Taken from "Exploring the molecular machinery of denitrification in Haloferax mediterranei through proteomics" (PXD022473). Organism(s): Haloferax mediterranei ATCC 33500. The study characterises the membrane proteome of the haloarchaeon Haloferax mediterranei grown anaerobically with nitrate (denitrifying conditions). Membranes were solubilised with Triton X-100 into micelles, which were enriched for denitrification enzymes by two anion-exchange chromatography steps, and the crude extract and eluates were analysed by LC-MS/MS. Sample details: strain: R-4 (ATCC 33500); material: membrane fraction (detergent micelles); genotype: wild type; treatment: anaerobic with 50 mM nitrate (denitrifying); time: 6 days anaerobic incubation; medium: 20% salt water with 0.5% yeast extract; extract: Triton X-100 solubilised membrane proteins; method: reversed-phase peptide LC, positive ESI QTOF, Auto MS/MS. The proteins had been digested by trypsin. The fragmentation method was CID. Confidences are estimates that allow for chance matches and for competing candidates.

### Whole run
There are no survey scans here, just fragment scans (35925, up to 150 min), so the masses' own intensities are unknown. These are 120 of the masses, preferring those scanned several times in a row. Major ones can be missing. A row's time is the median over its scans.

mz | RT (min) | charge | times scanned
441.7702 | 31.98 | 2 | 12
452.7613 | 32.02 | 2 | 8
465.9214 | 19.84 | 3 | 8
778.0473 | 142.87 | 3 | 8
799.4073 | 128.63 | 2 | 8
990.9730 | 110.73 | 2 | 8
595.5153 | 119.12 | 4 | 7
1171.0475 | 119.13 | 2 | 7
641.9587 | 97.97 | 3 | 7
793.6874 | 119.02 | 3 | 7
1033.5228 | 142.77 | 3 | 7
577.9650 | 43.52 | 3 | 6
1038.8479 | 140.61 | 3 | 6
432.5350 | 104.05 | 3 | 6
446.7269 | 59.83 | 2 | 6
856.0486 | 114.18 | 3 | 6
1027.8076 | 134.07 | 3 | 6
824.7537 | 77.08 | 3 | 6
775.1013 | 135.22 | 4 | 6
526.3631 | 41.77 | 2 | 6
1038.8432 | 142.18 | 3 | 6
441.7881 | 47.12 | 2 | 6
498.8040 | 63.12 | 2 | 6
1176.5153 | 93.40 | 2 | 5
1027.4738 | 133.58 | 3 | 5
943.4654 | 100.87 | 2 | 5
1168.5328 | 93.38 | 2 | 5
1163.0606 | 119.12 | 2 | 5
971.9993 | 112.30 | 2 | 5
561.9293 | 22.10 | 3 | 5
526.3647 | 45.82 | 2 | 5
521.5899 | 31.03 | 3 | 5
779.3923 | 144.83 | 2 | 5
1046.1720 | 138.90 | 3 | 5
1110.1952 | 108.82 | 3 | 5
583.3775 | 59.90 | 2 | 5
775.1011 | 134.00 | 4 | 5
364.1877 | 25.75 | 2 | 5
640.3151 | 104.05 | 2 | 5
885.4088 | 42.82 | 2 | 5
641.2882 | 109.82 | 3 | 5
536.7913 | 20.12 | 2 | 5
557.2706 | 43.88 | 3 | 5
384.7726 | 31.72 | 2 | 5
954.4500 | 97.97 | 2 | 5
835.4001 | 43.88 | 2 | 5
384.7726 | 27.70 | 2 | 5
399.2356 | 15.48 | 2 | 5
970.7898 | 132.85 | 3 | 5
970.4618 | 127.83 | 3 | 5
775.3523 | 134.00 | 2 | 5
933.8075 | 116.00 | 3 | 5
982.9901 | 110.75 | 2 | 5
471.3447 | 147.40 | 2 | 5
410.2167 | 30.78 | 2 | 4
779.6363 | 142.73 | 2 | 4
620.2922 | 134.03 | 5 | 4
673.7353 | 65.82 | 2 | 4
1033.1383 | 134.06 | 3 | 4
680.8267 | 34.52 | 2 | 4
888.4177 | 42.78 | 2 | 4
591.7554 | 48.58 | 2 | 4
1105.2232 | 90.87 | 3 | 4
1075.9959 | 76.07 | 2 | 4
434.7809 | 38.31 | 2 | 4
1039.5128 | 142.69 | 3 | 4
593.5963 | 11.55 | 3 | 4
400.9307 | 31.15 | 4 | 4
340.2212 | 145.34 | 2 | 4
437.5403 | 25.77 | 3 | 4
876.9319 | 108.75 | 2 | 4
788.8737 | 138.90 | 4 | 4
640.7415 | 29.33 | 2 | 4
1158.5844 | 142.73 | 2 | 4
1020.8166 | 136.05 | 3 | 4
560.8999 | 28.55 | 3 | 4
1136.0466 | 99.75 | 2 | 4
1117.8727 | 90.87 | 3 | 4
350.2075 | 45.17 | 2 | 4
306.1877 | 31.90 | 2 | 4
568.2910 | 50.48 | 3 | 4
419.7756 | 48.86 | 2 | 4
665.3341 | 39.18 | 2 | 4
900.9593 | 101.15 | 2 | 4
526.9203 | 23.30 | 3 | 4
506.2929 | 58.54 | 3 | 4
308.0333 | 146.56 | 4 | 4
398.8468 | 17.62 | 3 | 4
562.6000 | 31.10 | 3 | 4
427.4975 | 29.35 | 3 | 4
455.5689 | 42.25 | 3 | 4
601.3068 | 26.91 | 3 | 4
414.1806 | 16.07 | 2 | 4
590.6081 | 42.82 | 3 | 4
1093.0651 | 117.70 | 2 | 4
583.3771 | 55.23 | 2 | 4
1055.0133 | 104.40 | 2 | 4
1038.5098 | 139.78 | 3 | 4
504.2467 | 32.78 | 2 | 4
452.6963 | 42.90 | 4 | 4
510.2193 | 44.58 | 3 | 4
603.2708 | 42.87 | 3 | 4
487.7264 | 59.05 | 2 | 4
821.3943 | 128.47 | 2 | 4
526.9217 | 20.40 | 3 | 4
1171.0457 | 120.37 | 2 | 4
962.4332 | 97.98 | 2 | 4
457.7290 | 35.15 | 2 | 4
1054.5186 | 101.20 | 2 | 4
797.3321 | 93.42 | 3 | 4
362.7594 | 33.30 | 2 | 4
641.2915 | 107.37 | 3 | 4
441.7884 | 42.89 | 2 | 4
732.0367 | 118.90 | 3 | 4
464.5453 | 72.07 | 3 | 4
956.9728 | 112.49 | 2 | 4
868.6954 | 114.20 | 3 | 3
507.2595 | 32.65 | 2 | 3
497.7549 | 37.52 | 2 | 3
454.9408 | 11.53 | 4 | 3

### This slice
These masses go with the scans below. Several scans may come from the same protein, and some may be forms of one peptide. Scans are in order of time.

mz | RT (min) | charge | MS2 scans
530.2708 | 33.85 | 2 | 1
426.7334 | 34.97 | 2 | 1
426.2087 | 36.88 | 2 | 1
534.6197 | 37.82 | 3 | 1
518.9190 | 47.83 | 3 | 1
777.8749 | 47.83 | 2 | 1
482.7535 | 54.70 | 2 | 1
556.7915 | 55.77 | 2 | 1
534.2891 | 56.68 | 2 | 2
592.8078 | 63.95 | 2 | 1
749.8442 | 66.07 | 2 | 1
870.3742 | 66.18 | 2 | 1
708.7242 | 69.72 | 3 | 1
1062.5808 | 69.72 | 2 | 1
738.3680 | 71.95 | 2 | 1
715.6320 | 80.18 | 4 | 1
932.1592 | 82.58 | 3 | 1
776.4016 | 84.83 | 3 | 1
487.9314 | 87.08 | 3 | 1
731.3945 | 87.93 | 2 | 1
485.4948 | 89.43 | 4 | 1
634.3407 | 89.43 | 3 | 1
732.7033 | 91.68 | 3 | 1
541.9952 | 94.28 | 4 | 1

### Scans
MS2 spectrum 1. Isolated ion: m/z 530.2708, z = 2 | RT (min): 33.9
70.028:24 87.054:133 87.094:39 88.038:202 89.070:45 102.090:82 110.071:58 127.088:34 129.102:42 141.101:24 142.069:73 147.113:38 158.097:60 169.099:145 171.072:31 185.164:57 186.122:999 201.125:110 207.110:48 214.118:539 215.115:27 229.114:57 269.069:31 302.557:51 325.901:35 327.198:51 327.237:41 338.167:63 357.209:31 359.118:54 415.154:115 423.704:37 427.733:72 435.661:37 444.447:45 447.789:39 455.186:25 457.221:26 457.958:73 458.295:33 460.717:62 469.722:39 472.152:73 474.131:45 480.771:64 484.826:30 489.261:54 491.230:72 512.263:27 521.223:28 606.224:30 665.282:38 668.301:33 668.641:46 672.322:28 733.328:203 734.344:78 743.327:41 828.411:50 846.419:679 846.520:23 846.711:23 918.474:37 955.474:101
Annotated peaks: y1 at 147.113, y4 at 489.261, y6 at 733.328, y7 at 846.419, y7++ at 423.704, b2 at 214.118, b3 at 327.198, y1-H2O at 129.102, y3-H2O at 357.209, y7-H2O at 828.411, b6-NH3 at 668.301, a1 at 87.054, a2 at 186.122, int. DEN at 359.118, Imm-D at 88.038
Suggested sequence: NVIDENDIK
Confidence: strong, 95%

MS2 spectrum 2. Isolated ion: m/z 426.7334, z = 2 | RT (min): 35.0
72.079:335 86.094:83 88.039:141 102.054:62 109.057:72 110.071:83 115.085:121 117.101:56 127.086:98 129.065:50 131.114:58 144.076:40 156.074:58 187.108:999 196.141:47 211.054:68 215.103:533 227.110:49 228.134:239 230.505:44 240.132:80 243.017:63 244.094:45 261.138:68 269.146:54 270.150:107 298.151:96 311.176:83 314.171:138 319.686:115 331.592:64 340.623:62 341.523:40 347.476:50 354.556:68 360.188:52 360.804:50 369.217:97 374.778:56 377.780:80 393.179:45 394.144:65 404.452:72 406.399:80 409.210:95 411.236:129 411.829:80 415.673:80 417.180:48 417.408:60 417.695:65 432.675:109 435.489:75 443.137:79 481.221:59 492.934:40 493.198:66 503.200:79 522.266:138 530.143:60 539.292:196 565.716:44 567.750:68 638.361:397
Annotated peaks: y1 at 156.074, y2 at 227.110, y3 at 298.151, y4 at 411.236, y5 at 539.292, y5++ at 270.150, y6 at 638.361, y6++ at 319.686, y7++ at 369.217, b2 at 215.103, b3 at 314.171, y5-NH3 at 522.266, y6-NH3++ at 311.176, a1 at 88.039, a2 at 187.108, int. VQ at 228.134, Imm-V at 72.079, Imm-L/I at 86.094, Imm-H at 110.071
Suggested sequence: DVVQLAAH
Confidence: very strong, 99%

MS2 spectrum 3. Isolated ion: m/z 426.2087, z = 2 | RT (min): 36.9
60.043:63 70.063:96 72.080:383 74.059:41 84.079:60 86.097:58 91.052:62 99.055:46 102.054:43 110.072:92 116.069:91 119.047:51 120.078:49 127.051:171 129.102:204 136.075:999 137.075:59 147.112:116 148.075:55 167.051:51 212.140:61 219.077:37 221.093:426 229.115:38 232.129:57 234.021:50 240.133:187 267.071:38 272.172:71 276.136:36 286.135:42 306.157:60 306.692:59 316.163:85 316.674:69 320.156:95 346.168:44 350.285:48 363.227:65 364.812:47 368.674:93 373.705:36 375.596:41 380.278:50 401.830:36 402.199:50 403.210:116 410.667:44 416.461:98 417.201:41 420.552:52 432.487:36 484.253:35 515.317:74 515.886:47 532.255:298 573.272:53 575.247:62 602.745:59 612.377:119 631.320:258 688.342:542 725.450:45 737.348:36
Annotated peaks: y1 at 116.069, y2 at 272.172, y3 at 403.210, y4 at 532.255, y5 at 631.320, y5++ at 316.163, y6 at 688.342, b2 at 221.093, b3 at 320.156, b6++ at 368.674, precursor-H2O++ at 417.201, int. VE at 229.115, Imm-P at 70.063, Imm-V at 72.080, Imm-E at 102.054, Imm-Y at 136.075
Suggested sequence: YGVEMRP
Confidence: very strong, 98%

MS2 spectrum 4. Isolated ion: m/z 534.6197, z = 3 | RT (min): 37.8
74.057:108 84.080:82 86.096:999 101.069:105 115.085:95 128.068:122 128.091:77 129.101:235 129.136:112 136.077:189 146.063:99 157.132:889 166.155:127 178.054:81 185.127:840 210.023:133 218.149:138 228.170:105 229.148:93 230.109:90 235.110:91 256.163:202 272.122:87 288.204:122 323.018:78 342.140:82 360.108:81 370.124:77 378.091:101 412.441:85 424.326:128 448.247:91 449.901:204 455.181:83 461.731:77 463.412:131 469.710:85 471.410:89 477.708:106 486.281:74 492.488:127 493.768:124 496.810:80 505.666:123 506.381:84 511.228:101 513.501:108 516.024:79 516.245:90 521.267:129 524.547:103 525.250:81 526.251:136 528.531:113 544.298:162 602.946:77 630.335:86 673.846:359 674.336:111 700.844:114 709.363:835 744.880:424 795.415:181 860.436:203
Annotated peaks: y2 at 218.149, y4 at 448.247, y8 at 860.436, y10++ at 544.298, y12++ at 630.335, y13++ at 673.846, y14++ at 709.363, y15++ at 744.880, b2 at 185.127, b3 at 256.163, b11++ at 521.267, y1-H2O at 129.101, y14-NH3++ at 700.844, a2 at 157.132, a3 at 228.170, int. GDV at 272.122, Imm-K-NH3 at 84.080, Imm-L/I at 86.096
Suggested sequence: LAASGDVKPSDITEAK
Confidence: very strong, 99%

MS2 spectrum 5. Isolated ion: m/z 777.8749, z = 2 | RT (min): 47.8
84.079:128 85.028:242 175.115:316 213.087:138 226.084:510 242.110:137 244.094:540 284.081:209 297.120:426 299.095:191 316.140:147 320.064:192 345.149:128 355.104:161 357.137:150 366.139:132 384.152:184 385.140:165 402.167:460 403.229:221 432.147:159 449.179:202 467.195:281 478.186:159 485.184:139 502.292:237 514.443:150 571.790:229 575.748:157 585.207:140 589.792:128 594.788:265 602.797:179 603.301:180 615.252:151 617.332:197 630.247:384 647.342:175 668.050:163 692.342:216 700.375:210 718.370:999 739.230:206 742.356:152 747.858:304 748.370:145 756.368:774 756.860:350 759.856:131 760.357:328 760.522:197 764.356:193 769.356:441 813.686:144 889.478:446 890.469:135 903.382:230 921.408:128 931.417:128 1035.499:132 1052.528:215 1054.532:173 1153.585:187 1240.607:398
Annotated peaks: y3 at 403.229, y4 at 502.292, y5 at 617.332, y6 at 718.370, y7 at 889.478, y8 at 1052.528, y9 at 1153.585, y10 at 1240.607, b2 at 244.094, b4 at 402.167, y6-H2O at 700.375, y8-NH3 at 1035.499, b2-H2O at 226.084, b3-H2O at 297.120, b4-H2O at 384.152, b4-NH3 at 385.140, b8-NH3 at 921.408, precursor-NH3++ at 769.356
Suggested sequence: ENASTYK(+43.01)TDVLDR
Confidence: strong, 90%

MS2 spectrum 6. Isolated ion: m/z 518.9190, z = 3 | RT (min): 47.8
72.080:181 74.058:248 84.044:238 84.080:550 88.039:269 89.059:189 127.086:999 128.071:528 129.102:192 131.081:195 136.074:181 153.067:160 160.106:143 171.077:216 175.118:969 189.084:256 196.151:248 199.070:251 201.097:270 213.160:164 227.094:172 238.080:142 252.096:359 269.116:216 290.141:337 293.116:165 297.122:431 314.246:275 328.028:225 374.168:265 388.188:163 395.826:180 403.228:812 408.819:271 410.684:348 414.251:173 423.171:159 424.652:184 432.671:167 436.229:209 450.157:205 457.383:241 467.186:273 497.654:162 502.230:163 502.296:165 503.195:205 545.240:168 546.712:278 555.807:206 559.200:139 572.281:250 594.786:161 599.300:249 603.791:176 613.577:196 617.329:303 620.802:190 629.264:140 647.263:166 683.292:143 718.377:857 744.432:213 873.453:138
Same neutral mass as scan 5, at another charge and at about the same time. Recurring here: that scan's y3, y4, y5 and y6.
Annotated peaks: y1 at 175.118, y2 at 290.141, y3 at 403.228, y4 at 502.296, y5 at 617.329, y6 at 718.377, y10++ at 620.802, y7-H2O++ at 436.229, b3-H2O at 297.122, b7-NH3++ at 410.684, int. NAST at 374.168, Imm-V at 72.080, Imm-T at 74.058, Imm-E-H2O at 84.044, Imm-D at 88.039, Imm-Y at 136.074
Suggested sequence: ENASTYK(+43.01)TDVLDR
Confidence: moderate, 75%
Alternatives: (+43.01)-ENASTYKTDVLDR (very weak, 10%); another sequence or form (very weak, 15%)

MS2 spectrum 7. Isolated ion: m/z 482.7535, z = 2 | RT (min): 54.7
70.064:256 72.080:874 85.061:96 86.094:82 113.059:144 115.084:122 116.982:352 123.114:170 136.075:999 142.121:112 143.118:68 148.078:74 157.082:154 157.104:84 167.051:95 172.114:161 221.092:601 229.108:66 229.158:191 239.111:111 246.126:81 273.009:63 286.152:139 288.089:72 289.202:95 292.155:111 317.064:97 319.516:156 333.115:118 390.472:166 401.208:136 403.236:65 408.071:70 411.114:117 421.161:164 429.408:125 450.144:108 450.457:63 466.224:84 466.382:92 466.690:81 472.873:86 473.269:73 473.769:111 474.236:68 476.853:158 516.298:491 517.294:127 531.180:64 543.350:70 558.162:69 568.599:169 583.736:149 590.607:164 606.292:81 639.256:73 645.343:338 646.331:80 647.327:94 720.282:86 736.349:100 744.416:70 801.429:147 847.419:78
Relative to scan 3, the neutral mass is about 113.09 Da heavier. The peaks in common include scan 3's b2. Moved by the same mass: scan 3's y1 to 229.158 (y2 here), y3 to 516.298 (y4 here), y4 to 645.343 (y5 here), y5 to 744.416 (y6 here), y6 to 801.429 (y7 here).
Annotated peaks: y2 at 229.158, y4 at 516.298, y5 at 645.343, y6 at 744.416, y7 at 801.429, b2 at 221.092, b6 at 736.349, precursor-NH3++ at 474.236, Imm-P at 70.064, Imm-V at 72.080, Imm-L/I at 86.094, Imm-Y at 136.075
Suggested sequence: YGVEMRPL
Confidence: very strong, 98%

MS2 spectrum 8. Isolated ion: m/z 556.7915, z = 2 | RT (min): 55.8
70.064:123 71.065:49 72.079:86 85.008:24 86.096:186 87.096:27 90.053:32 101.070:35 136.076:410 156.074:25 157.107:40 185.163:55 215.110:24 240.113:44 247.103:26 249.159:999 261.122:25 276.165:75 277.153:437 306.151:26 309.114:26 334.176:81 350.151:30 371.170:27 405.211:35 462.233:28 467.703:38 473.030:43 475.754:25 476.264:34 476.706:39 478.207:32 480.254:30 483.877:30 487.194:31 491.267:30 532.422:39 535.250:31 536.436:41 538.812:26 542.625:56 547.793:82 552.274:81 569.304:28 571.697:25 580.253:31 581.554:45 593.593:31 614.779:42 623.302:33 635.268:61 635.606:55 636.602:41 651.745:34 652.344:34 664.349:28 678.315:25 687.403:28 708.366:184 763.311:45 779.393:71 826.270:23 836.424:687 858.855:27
Annotated peaks: y2 at 276.165, y4 at 552.274, y7 at 779.393, y8 at 836.424, b2 at 277.153, b3 at 334.176, b4 at 405.211, b5 at 462.233, b7 at 708.366, y1-H2O at 157.107, y4-NH3 at 535.250, a2 at 249.159, Imm-V at 72.079, Imm-L/I at 86.096, Imm-Y at 136.076
Suggested sequence: YIGAGVFETR
Confidence: very strong, 99%

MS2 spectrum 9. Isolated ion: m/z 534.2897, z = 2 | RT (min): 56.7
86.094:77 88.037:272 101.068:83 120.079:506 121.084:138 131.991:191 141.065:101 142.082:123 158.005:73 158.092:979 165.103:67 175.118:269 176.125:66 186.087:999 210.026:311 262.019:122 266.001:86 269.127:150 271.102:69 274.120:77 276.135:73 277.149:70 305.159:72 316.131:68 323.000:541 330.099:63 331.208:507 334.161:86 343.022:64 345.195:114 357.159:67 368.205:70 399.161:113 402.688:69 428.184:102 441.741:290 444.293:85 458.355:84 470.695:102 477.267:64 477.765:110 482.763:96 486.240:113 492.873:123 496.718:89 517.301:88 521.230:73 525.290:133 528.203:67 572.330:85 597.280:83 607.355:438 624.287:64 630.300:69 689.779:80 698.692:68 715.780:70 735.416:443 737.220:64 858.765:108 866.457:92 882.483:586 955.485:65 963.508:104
Annotated peaks: y1 at 175.118, y3 at 331.208, y4 at 444.293, y5 at 607.355, y6 at 735.416, y6++ at 368.205, y7 at 882.483, y7++ at 441.741, y8++ at 477.267, b2 at 186.087, b5 at 624.287, b3-NH3 at 316.131, a2 at 158.092, a3 at 305.159, precursor-H2O++ at 525.290, int. FQ at 276.135, Imm-L/I at 86.094, Imm-F at 120.079, Imm-F M+1 at 121.084
Suggested sequence: NAFQYIGVR
Confidence: very strong, 99%

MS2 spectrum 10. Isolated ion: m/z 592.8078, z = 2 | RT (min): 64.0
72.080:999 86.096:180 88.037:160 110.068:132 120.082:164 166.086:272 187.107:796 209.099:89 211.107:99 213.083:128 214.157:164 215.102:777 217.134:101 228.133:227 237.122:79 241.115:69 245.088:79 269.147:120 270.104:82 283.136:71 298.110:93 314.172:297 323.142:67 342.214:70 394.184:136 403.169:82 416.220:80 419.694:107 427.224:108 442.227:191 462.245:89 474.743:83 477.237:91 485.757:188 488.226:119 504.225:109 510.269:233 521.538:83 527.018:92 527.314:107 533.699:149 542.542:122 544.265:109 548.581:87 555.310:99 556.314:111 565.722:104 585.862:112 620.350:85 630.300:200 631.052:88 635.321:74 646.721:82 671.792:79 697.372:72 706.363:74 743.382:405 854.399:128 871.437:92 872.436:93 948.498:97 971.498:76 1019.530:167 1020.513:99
Relative to scan 2, this peptide measures about 332.15 Da heavier. Recurring here: that scan's b2 and b3. Shifted by that mass, divided by the ion's charge: that scan's y1 to 488.226 (y4 here), y3 to 630.300 (y6 here), y4 to 743.382 (y7 here), y5 to 871.437 (y8 here), y6++ to 485.757 (y9++ here).
Annotated peaks: y1 at 166.086, y2 at 237.122, y4 at 488.226, y6 at 630.300, y7 at 743.382, y8 at 871.437, y9++ at 485.757, b2 at 215.102, b3 at 314.172, b4 at 442.227, b5 at 555.310, b9 at 948.498, b9++ at 474.743, b10 at 1019.530, b10++ at 510.269, y8-NH3 at 854.399, y9-NH3++ at 477.237, a2 at 187.107, a5 at 527.314, int. VQ at 228.133, int. AAHN at 394.184, Imm-V at 72.080, Imm-L/I at 86.096, Imm-F at 120.082, y8 M+1 at 872.436
Suggested sequence: DVVQLAAHNAF
Confidence: very strong, 99%

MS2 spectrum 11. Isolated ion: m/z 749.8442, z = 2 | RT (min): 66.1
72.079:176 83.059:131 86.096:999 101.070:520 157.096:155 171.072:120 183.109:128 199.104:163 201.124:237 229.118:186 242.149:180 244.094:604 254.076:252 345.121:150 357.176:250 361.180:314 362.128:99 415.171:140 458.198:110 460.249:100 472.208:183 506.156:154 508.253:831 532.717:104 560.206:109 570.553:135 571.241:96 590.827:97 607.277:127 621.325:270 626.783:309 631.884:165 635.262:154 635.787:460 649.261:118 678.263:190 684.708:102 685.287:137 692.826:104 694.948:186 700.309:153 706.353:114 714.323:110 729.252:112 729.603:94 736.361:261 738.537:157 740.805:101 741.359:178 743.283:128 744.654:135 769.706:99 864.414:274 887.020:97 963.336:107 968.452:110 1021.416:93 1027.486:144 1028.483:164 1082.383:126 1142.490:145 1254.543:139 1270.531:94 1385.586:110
Annotated peaks: y3 at 361.180, y4 at 508.253, y5 at 621.325, y6 at 736.361, y7 at 864.414, y8 at 1027.486, y9 at 1142.490, y10++ at 635.787, y11 at 1385.586, b2 at 229.118, b3 at 357.176, b4 at 472.208, b5 at 635.262, y10-H2O++ at 626.783, a2 at 201.124, int. DQ at 244.094, Imm-L/I at 86.096, Imm-Q at 101.070, y8 M+1 at 1028.483
Suggested sequence: IDQDYQDIFDRA
Confidence: very strong, 99%

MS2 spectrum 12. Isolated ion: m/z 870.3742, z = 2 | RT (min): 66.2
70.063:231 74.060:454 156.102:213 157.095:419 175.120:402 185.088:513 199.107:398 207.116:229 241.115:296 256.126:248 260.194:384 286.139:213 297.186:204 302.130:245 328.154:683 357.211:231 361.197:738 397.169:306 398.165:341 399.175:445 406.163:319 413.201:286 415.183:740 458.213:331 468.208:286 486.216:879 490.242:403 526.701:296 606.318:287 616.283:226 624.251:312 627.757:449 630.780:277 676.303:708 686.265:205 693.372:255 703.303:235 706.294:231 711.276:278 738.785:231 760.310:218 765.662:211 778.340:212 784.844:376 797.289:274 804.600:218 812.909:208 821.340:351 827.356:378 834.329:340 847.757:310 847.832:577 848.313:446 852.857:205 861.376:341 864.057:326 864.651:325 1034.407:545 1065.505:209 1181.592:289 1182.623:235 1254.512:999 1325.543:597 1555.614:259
Annotated peaks: y1 at 175.120, y2 at 361.197, y3 at 490.242, y5 at 676.303, y10 at 1254.512, y10++ at 627.757, y11 at 1325.543, y13 at 1555.614, y13++ at 778.340, b3 at 286.139, b4 at 415.183, b5 at 486.216, b7 at 706.294, b8 at 821.340, b4-H2O at 397.169, b5-H2O at 468.208, a2 at 157.095, precursor-H2O++ at 861.376, Imm-P at 70.063, Imm-T at 74.060
Suggested sequence: SPTEAGYDGWADEWR
Confidence: very strong, 99%

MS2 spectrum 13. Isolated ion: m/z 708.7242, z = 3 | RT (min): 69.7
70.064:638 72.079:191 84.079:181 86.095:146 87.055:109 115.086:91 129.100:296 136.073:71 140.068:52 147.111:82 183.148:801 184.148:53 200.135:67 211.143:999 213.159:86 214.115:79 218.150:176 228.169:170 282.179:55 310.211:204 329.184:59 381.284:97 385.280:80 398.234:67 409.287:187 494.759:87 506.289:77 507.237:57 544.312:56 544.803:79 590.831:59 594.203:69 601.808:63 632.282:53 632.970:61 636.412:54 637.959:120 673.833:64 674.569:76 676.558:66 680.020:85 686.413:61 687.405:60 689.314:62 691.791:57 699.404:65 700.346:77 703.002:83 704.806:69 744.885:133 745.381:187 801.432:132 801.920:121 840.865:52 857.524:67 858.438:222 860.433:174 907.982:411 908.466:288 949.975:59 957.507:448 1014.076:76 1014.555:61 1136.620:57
Relative to scan 4, the neutral mass is about 522.31 Da heavier. The peaks in common include that scan's y2, y8, y13++ and y15++.
Annotated peaks: y1 at 147.111, y2 at 218.150, y8 at 860.433, y9++ at 494.759, y10++ at 544.312, y11++ at 601.808, y13++ at 673.833, y15++ at 744.885, y16++ at 801.432, y17++ at 858.438, y18++ at 907.982, y19++ at 957.507, b2 at 211.143, b3 at 310.211, b4 at 409.287, b6 at 636.412, b12 at 1136.620, y1-H2O at 129.100, y3-H2O at 329.184, y7-H2O at 745.381, y14-H2O++ at 700.346, b5-NH3 at 506.289, a2 at 183.148, a4 at 381.284, int. LV at 213.159, int. VK at 228.169, Imm-P at 70.064, Imm-V at 72.079, Imm-K-NH3 at 84.079, Imm-L/I at 86.095, Imm-N at 87.055
Suggested sequence: PLVVNLAASGDVKPSDITEAK
Confidence: very strong, 99%

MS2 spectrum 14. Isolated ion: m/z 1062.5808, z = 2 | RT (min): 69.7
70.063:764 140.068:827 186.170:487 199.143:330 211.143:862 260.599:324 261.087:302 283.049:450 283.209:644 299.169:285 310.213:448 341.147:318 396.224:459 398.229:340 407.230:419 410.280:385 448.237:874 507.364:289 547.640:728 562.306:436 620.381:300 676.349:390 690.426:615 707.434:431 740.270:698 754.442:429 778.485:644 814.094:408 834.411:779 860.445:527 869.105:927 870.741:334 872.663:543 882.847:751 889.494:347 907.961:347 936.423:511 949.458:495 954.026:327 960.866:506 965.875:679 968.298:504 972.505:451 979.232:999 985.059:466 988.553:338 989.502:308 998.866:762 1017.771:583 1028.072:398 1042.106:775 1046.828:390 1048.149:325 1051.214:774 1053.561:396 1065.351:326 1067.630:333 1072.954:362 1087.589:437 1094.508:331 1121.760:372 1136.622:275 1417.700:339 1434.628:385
Same neutral mass as scan 13, at another charge and at about the same time. Recurring here: that scan's b2, b3, b12 and y8.
Annotated peaks: y4 at 448.237, y6 at 676.349, y8 at 860.445, y10 at 1087.589, y14 at 1417.700, y18++ at 907.961, b2 at 211.143, b3 at 310.213, b7 at 707.434, b8 at 778.485, b12 at 1136.622, b18++ at 889.494, b19++ at 954.026, b7-NH3 at 690.426, precursor-H2O++ at 1053.561, int. NLA at 299.169, Imm-P at 70.063
Suggested sequence: PLVVNLAASGDVKPSDITEAK
Confidence: very strong, 99%

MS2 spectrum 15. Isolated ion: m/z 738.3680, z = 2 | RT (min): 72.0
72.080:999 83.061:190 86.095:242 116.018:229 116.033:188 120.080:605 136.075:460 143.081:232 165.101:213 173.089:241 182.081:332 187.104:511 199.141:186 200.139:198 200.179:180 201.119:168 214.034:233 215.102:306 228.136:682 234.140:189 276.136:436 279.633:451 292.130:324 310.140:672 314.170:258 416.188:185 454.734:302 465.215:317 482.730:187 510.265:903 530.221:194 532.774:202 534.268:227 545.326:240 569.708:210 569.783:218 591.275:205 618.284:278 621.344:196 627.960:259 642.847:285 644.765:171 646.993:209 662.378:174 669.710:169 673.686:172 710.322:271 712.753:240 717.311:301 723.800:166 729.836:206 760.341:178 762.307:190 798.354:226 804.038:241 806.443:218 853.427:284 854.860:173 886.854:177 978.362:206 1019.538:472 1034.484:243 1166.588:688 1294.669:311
Annotated peaks: y1 at 182.081, y2 at 310.140, b2 at 215.102, b3 at 314.170, b10 at 1019.538, b10++ at 510.265, b11 at 1166.588, y2-H2O at 292.130, y6-NH3 at 762.307, Imm-V at 72.080, Imm-L/I at 86.095, Imm-F at 120.080, Imm-Y at 136.075
Suggested sequence: DVVQLAAHNAFQY
Confidence: weak, 40%
Alternatives: another sequence or form (weak, 60%)

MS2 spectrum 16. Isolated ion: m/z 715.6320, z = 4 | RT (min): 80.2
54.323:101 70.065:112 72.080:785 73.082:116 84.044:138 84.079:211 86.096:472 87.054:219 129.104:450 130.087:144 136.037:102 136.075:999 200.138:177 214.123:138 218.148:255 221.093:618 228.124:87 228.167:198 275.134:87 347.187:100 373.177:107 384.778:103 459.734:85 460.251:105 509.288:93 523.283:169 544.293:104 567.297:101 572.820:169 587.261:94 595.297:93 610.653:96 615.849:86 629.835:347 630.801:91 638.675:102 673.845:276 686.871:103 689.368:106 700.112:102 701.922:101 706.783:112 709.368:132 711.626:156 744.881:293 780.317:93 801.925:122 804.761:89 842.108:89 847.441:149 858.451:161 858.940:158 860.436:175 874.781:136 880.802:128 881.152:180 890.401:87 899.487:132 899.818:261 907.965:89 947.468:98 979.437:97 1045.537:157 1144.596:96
Relative to scan 13, the neutral mass is about 735.35 Da heavier. Recurring here: scan 13's y2, y8, y13++, y15++, y17++ and y18++. Shifted by that mass: that scan's b3 to 1045.537 (b9 here).
Annotated peaks: y2 at 218.148, y3 at 347.187, y8 at 860.436, y10++ at 544.293, y13++ at 673.845, y14++ at 709.368, y15++ at 744.881, y17++ at 858.451, y18++ at 907.965, y19+++ at 638.675, y24+++ at 847.441, y26+++ at 899.487, b2 at 221.093, b9 at 1045.537, b9++ at 523.283, b10 at 1144.596, b10++ at 572.820, b11++ at 629.835, b23+++ at 804.761, y1-NH3 at 130.087, y2-H2O at 200.138, Imm-P at 70.065, Imm-V at 72.080, Imm-E-H2O at 84.044, Imm-K-NH3 at 84.079, Imm-L/I at 86.096, Imm-N at 87.054, Imm-Y at 136.075, Imm-V M+1 at 73.082, y26+++ M+1 at 899.818
Suggested sequence: YGVEMRPLVVNLAASGDVKPSDITEAK
Confidence: very strong, 99%

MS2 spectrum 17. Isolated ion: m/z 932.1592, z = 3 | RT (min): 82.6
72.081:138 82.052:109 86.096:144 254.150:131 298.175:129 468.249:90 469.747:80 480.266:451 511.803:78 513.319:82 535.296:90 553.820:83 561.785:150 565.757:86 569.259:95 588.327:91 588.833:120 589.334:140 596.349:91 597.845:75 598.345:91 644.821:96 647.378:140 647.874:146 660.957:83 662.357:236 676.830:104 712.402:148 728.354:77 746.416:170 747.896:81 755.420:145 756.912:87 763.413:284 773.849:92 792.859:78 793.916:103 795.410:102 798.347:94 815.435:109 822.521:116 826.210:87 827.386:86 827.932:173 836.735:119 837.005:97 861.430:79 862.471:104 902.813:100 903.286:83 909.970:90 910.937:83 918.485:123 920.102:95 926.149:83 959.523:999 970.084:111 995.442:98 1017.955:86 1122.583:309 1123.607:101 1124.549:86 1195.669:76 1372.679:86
Annotated peaks: y6 at 662.357, y7 at 763.413, y8 at 862.471, y9 at 959.523, y9++ at 480.266, y10 at 1122.583, y12 at 1372.679, b5 at 596.349, b7 at 822.521, b9++ at 511.803, b11++ at 597.845, b12++ at 647.378, b14++ at 755.420, b16++ at 918.485, b10-NH3++ at 553.820, b11-H2O++ at 588.833, b11-NH3++ at 589.334, b14-H2O++ at 746.416, b15-H2O++ at 827.932, b16-NH3++ at 909.970, precursor-H2O+++ at 926.149, int. PVT at 298.175, Imm-V at 72.081, Imm-L/I at 86.096, b11++ M+1 at 598.345, b12++ M+1 at 647.874
Suggested sequence: (+43.01)-KPAKQLIAETAVESYYPVTPYAGVR
Confidence: weak, 40%
Alternatives: K(+43.01)PAKQLIAETAVESYYPVTPYAGVR (very weak, 35%); another sequence or form (very weak, 25%)

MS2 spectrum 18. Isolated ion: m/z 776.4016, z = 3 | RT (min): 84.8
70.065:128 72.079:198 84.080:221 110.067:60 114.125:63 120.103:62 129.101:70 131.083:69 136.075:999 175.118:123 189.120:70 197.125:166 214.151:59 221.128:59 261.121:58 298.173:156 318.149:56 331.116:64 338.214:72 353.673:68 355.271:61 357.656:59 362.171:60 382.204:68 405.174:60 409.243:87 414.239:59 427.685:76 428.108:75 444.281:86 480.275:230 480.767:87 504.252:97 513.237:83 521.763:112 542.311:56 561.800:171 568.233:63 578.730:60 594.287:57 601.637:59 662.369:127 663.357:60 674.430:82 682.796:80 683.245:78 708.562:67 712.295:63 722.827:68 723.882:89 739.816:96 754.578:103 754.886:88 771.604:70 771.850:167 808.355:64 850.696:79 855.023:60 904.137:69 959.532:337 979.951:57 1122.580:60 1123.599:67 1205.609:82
Annotated peaks: y1 at 175.118, y6 at 662.369, y7++ at 382.204, y9 at 959.532, y9++ at 480.275, y10 at 1122.580, y10++ at 561.800, b11 at 1205.609, b4-NH3 at 409.243, a2 at 214.151, int. TPY at 362.171, Imm-P at 70.065, Imm-V at 72.079, Imm-Y at 136.075
Suggested sequence: QLIAETAVESYYPVTPYAGVR
Confidence: strong, 90%

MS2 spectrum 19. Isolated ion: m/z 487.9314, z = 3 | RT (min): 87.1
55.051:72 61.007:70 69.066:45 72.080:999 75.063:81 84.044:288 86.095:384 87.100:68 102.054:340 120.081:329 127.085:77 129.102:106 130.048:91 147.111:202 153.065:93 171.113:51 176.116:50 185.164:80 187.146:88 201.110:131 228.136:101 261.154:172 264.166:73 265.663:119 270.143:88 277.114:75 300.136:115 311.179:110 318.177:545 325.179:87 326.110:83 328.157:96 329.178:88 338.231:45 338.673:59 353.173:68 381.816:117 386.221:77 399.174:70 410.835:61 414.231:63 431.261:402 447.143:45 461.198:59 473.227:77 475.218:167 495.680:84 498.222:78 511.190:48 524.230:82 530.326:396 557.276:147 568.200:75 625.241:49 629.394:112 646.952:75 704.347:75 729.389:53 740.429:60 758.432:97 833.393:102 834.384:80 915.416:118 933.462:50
Annotated peaks: y1 at 147.111, y2 at 261.154, y3 at 318.177, y4 at 431.261, y5 at 530.326, y5++ at 265.663, y6 at 629.394, y7 at 758.432, b2 at 228.136, b5 at 557.276, b6 at 704.347, b7 at 833.393, y1-H2O at 129.102, y4-NH3 at 414.231, y7-H2O at 740.429, b8-NH3 at 915.416, int. LG at 171.113, int. PTFE at 475.218, Imm-V at 72.080, Imm-E-H2O at 84.044, Imm-L/I at 86.095, Imm-E at 102.054, Imm-F at 120.081
Suggested sequence: INMPTFEVVLGNK
Confidence: very strong, 99%

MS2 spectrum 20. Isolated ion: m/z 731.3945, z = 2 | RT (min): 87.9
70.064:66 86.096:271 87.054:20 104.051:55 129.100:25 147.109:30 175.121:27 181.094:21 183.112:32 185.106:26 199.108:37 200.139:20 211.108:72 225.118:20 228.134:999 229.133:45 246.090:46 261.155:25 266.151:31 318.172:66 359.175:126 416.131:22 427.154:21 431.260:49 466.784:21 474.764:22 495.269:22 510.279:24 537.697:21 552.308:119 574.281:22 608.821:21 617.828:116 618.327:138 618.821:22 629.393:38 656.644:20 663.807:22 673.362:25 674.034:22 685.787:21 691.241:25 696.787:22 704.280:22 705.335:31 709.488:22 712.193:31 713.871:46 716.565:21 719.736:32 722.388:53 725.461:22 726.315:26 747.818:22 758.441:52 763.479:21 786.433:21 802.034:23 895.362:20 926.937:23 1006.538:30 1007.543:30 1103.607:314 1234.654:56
The same neutral mass as scan 19, in a different charge state. The peaks in common include scan 19's b2, y2, y3, y4, y6 and y7.
Annotated peaks: y2 at 261.155, y3 at 318.172, y4 at 431.260, y6 at 629.393, y7 at 758.441, y10 at 1103.607, y10++ at 552.308, y11 at 1234.654, y11++ at 617.828, b2 at 228.134, b3 at 359.175, y1-H2O at 129.100, y9-NH3++ at 495.269, y11-H2O++ at 608.821, b2-NH3 at 211.108, a2 at 200.139, precursor-H2O++ at 722.388, int. PT at 199.108, int. NM at 246.090, Imm-P at 70.064, Imm-L/I at 86.096, Imm-N at 87.054, Imm-M at 104.051, y11++ M+1 at 618.327
Suggested sequence: INMPTFEVVLGNK
Confidence: very strong, 99%

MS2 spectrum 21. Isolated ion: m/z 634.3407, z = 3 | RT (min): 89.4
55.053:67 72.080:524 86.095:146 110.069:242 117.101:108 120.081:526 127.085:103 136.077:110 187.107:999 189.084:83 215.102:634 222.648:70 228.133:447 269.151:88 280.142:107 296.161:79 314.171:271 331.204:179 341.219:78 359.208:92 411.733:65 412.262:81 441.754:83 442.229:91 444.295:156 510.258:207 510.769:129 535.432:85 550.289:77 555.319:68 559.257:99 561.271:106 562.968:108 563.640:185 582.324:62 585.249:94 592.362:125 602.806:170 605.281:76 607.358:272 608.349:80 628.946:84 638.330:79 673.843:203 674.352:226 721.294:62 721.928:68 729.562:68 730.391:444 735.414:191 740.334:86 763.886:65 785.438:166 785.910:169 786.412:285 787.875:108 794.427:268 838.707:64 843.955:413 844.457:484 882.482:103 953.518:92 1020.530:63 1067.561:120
Against scan 10, this peptide measures about 716.40 Da heavier. Shared peaks include that scan's b2, b3, b4, b5 and b10++. Shifted by that mass, divided by the ion's charge: that scan's y1 to 882.482 (y7 here), y2 to 953.518 (y8 here), y9++ to 843.955 (y15++ here).
Annotated peaks: y3 at 331.204, y4 at 444.295, y4++ at 222.648, y5 at 607.358, y6 at 735.414, y7 at 882.482, y7++ at 441.754, y8 at 953.518, y9 at 1067.561, y10++ at 602.806, y11++ at 638.330, y12++ at 673.843, y13++ at 730.391, y14++ at 794.427, y15++ at 843.955, b2 at 215.102, b3 at 314.171, b4 at 442.229, b5 at 555.319, b10++ at 510.258, b14++ at 785.910, b3-H2O at 296.161, b6-H2O at 608.349, a2 at 187.107, int. VQ at 228.133, int. AAH at 280.142, int. VQL at 341.219, Imm-V at 72.080, Imm-L/I at 86.095, Imm-H at 110.069, Imm-F at 120.081, Imm-Y at 136.077, b14++ M+1 at 786.412, y15++ M+1 at 844.457
Suggested sequence: DVVQLAAHNAFQYIGVR
Confidence: very strong, 99%

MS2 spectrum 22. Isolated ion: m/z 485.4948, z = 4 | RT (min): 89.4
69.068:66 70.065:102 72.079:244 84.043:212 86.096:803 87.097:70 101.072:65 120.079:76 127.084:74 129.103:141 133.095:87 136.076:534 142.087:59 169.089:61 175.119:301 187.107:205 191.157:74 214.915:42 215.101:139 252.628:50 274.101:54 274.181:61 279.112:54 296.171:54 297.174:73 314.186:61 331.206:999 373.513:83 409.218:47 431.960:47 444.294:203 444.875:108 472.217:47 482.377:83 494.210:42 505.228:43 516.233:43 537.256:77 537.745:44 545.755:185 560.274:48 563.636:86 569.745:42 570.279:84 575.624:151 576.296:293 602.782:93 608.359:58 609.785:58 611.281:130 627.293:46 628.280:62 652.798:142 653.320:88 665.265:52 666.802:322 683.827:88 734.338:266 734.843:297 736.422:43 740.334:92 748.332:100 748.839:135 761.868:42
Annotated peaks: no assignments
Suggested sequence: unknown

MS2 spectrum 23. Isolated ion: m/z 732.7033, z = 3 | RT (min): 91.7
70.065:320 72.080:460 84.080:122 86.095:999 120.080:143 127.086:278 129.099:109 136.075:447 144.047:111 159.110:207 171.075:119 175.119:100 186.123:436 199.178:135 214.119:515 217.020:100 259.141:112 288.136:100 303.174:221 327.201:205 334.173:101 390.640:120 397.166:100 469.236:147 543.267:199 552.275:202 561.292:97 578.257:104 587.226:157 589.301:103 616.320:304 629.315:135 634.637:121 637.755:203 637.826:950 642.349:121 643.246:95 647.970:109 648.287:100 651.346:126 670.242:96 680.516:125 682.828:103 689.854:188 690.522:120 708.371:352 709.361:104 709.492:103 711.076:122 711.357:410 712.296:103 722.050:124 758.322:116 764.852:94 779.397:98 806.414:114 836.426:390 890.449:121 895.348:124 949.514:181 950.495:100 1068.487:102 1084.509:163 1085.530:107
Against scan 8, the neutral mass is about 1083.52 Da heavier. Recurring here: that scan's y4, y7 and y8.
Annotated peaks: y1 at 175.119, y4 at 552.275, y5 at 651.346, y6 at 708.371, y7 at 779.397, y8 at 836.426, y9 at 949.514, y11++ at 642.349, b2 at 214.119, b3 at 327.201, b9 at 1084.509, b12++ at 709.361, y2-NH3 at 259.141, b14-NH3++ at 764.852, a2 at 186.123, int. YIG at 334.173, Imm-V at 72.080, Imm-L/I at 86.095, Imm-F at 120.080, Imm-Y at 136.075
Suggested sequence: NVIDENDIK(+43.01)YIGAGVFETR
Confidence: moderate, 80%
Alternatives: another sequence or form (very weak, 20%)

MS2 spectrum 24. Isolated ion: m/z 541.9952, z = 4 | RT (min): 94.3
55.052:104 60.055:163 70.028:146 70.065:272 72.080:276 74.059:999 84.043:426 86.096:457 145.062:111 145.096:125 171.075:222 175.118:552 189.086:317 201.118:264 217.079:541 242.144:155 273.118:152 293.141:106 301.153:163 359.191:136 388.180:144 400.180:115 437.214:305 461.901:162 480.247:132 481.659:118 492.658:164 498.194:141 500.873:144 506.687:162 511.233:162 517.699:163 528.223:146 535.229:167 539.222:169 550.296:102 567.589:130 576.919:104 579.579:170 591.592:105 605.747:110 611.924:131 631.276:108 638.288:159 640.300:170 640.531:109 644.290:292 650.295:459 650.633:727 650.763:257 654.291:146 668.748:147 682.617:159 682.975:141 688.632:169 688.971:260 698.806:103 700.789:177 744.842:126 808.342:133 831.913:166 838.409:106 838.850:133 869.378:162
Annotated peaks: y1 at 175.118, y3 at 437.214, y4 at 550.296, y13+++ at 579.579, y15+++ at 650.295, y16+++ at 688.632, b2 at 217.079, b13++ at 808.342, y2-NH3 at 273.118, a1 at 74.059, a2 at 189.086, Imm-V at 72.080, Imm-Q-NH3 at 84.043, Imm-L/I at 86.096, y15+++ M+1 at 650.633, y16+++ M+1 at 688.971
Suggested sequence: TDVLDRIDQDYQDIFDR with a potassium ion in place of a proton (+37.956 Da); the site is not settled
Confidence: weak, 40%
Alternatives: another sequence or form (weak, 60%)

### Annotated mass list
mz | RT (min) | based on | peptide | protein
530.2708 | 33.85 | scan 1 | NVIDENDIK | znuA
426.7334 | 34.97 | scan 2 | DVVQLAAH | znuA
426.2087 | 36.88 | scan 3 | YGVEMRP | znuA
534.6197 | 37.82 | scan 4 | LAASGDVKPSDITEAK | znuA
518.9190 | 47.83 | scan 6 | ENASTYK(+43.01)TDVLDR (site uncertain) | znuA
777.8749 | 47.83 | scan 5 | ENASTYK(+43.01)TDVLDR | znuA
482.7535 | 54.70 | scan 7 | YGVEMRPL | znuA
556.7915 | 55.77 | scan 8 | YIGAGVFETR | znuA
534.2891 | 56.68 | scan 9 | NAFQYIGVR | znuA
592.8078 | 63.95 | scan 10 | DVVQLAAHNAF | znuA
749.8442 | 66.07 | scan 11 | IDQDYQDIFDRA | znuA
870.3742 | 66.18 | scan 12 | SPTEAGYDGWADEWR | znuA
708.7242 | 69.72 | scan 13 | PLVVNLAASGDVKPSDITEAK | znuA
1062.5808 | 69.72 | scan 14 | PLVVNLAASGDVKPSDITEAK | znuA
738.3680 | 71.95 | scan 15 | DVVQLAAHNAFQY (only a guess) | znuA, if the peptide is right
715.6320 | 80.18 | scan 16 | YGVEMRPLVVNLAASGDVKPSDITEAK | znuA
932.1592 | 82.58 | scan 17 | (+43.01)-KPAKQLIAETAVESYYPVTPYAGVR (only a guess) | znuA, if the peptide is right
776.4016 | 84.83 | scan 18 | QLIAETAVESYYPVTPYAGVR | znuA
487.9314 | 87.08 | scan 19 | INMPTFEVVLGNK | znuA
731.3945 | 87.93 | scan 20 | INMPTFEVVLGNK | znuA
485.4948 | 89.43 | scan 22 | unlabelled | -
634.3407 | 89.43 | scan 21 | DVVQLAAHNAFQYIGVR | znuA
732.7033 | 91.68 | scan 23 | NVIDENDIK(+43.01)YIGAGVFETR (uncertain) | znuA, if the peptide is right
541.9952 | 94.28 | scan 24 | TDVLDRIDQDYQDIFDR, carrying a potassium ion in place of a proton (+37.956 Da) at an undetermined site (only a guess) | znuA, if the peptide is right

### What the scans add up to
- Scans 1, 2, 3, 4, 5, 6, 7, 8, 9, 10, 11, 12, 13, 14, 16, 18, 19, 20 and 21: 16 peptides of Adhesin (znuA, I3R775). These scans cover residues 197-221, 224-286, 291-311 and 328-355 of its 358 residues. Scans 15, 17, 23 and 24 may belong here too.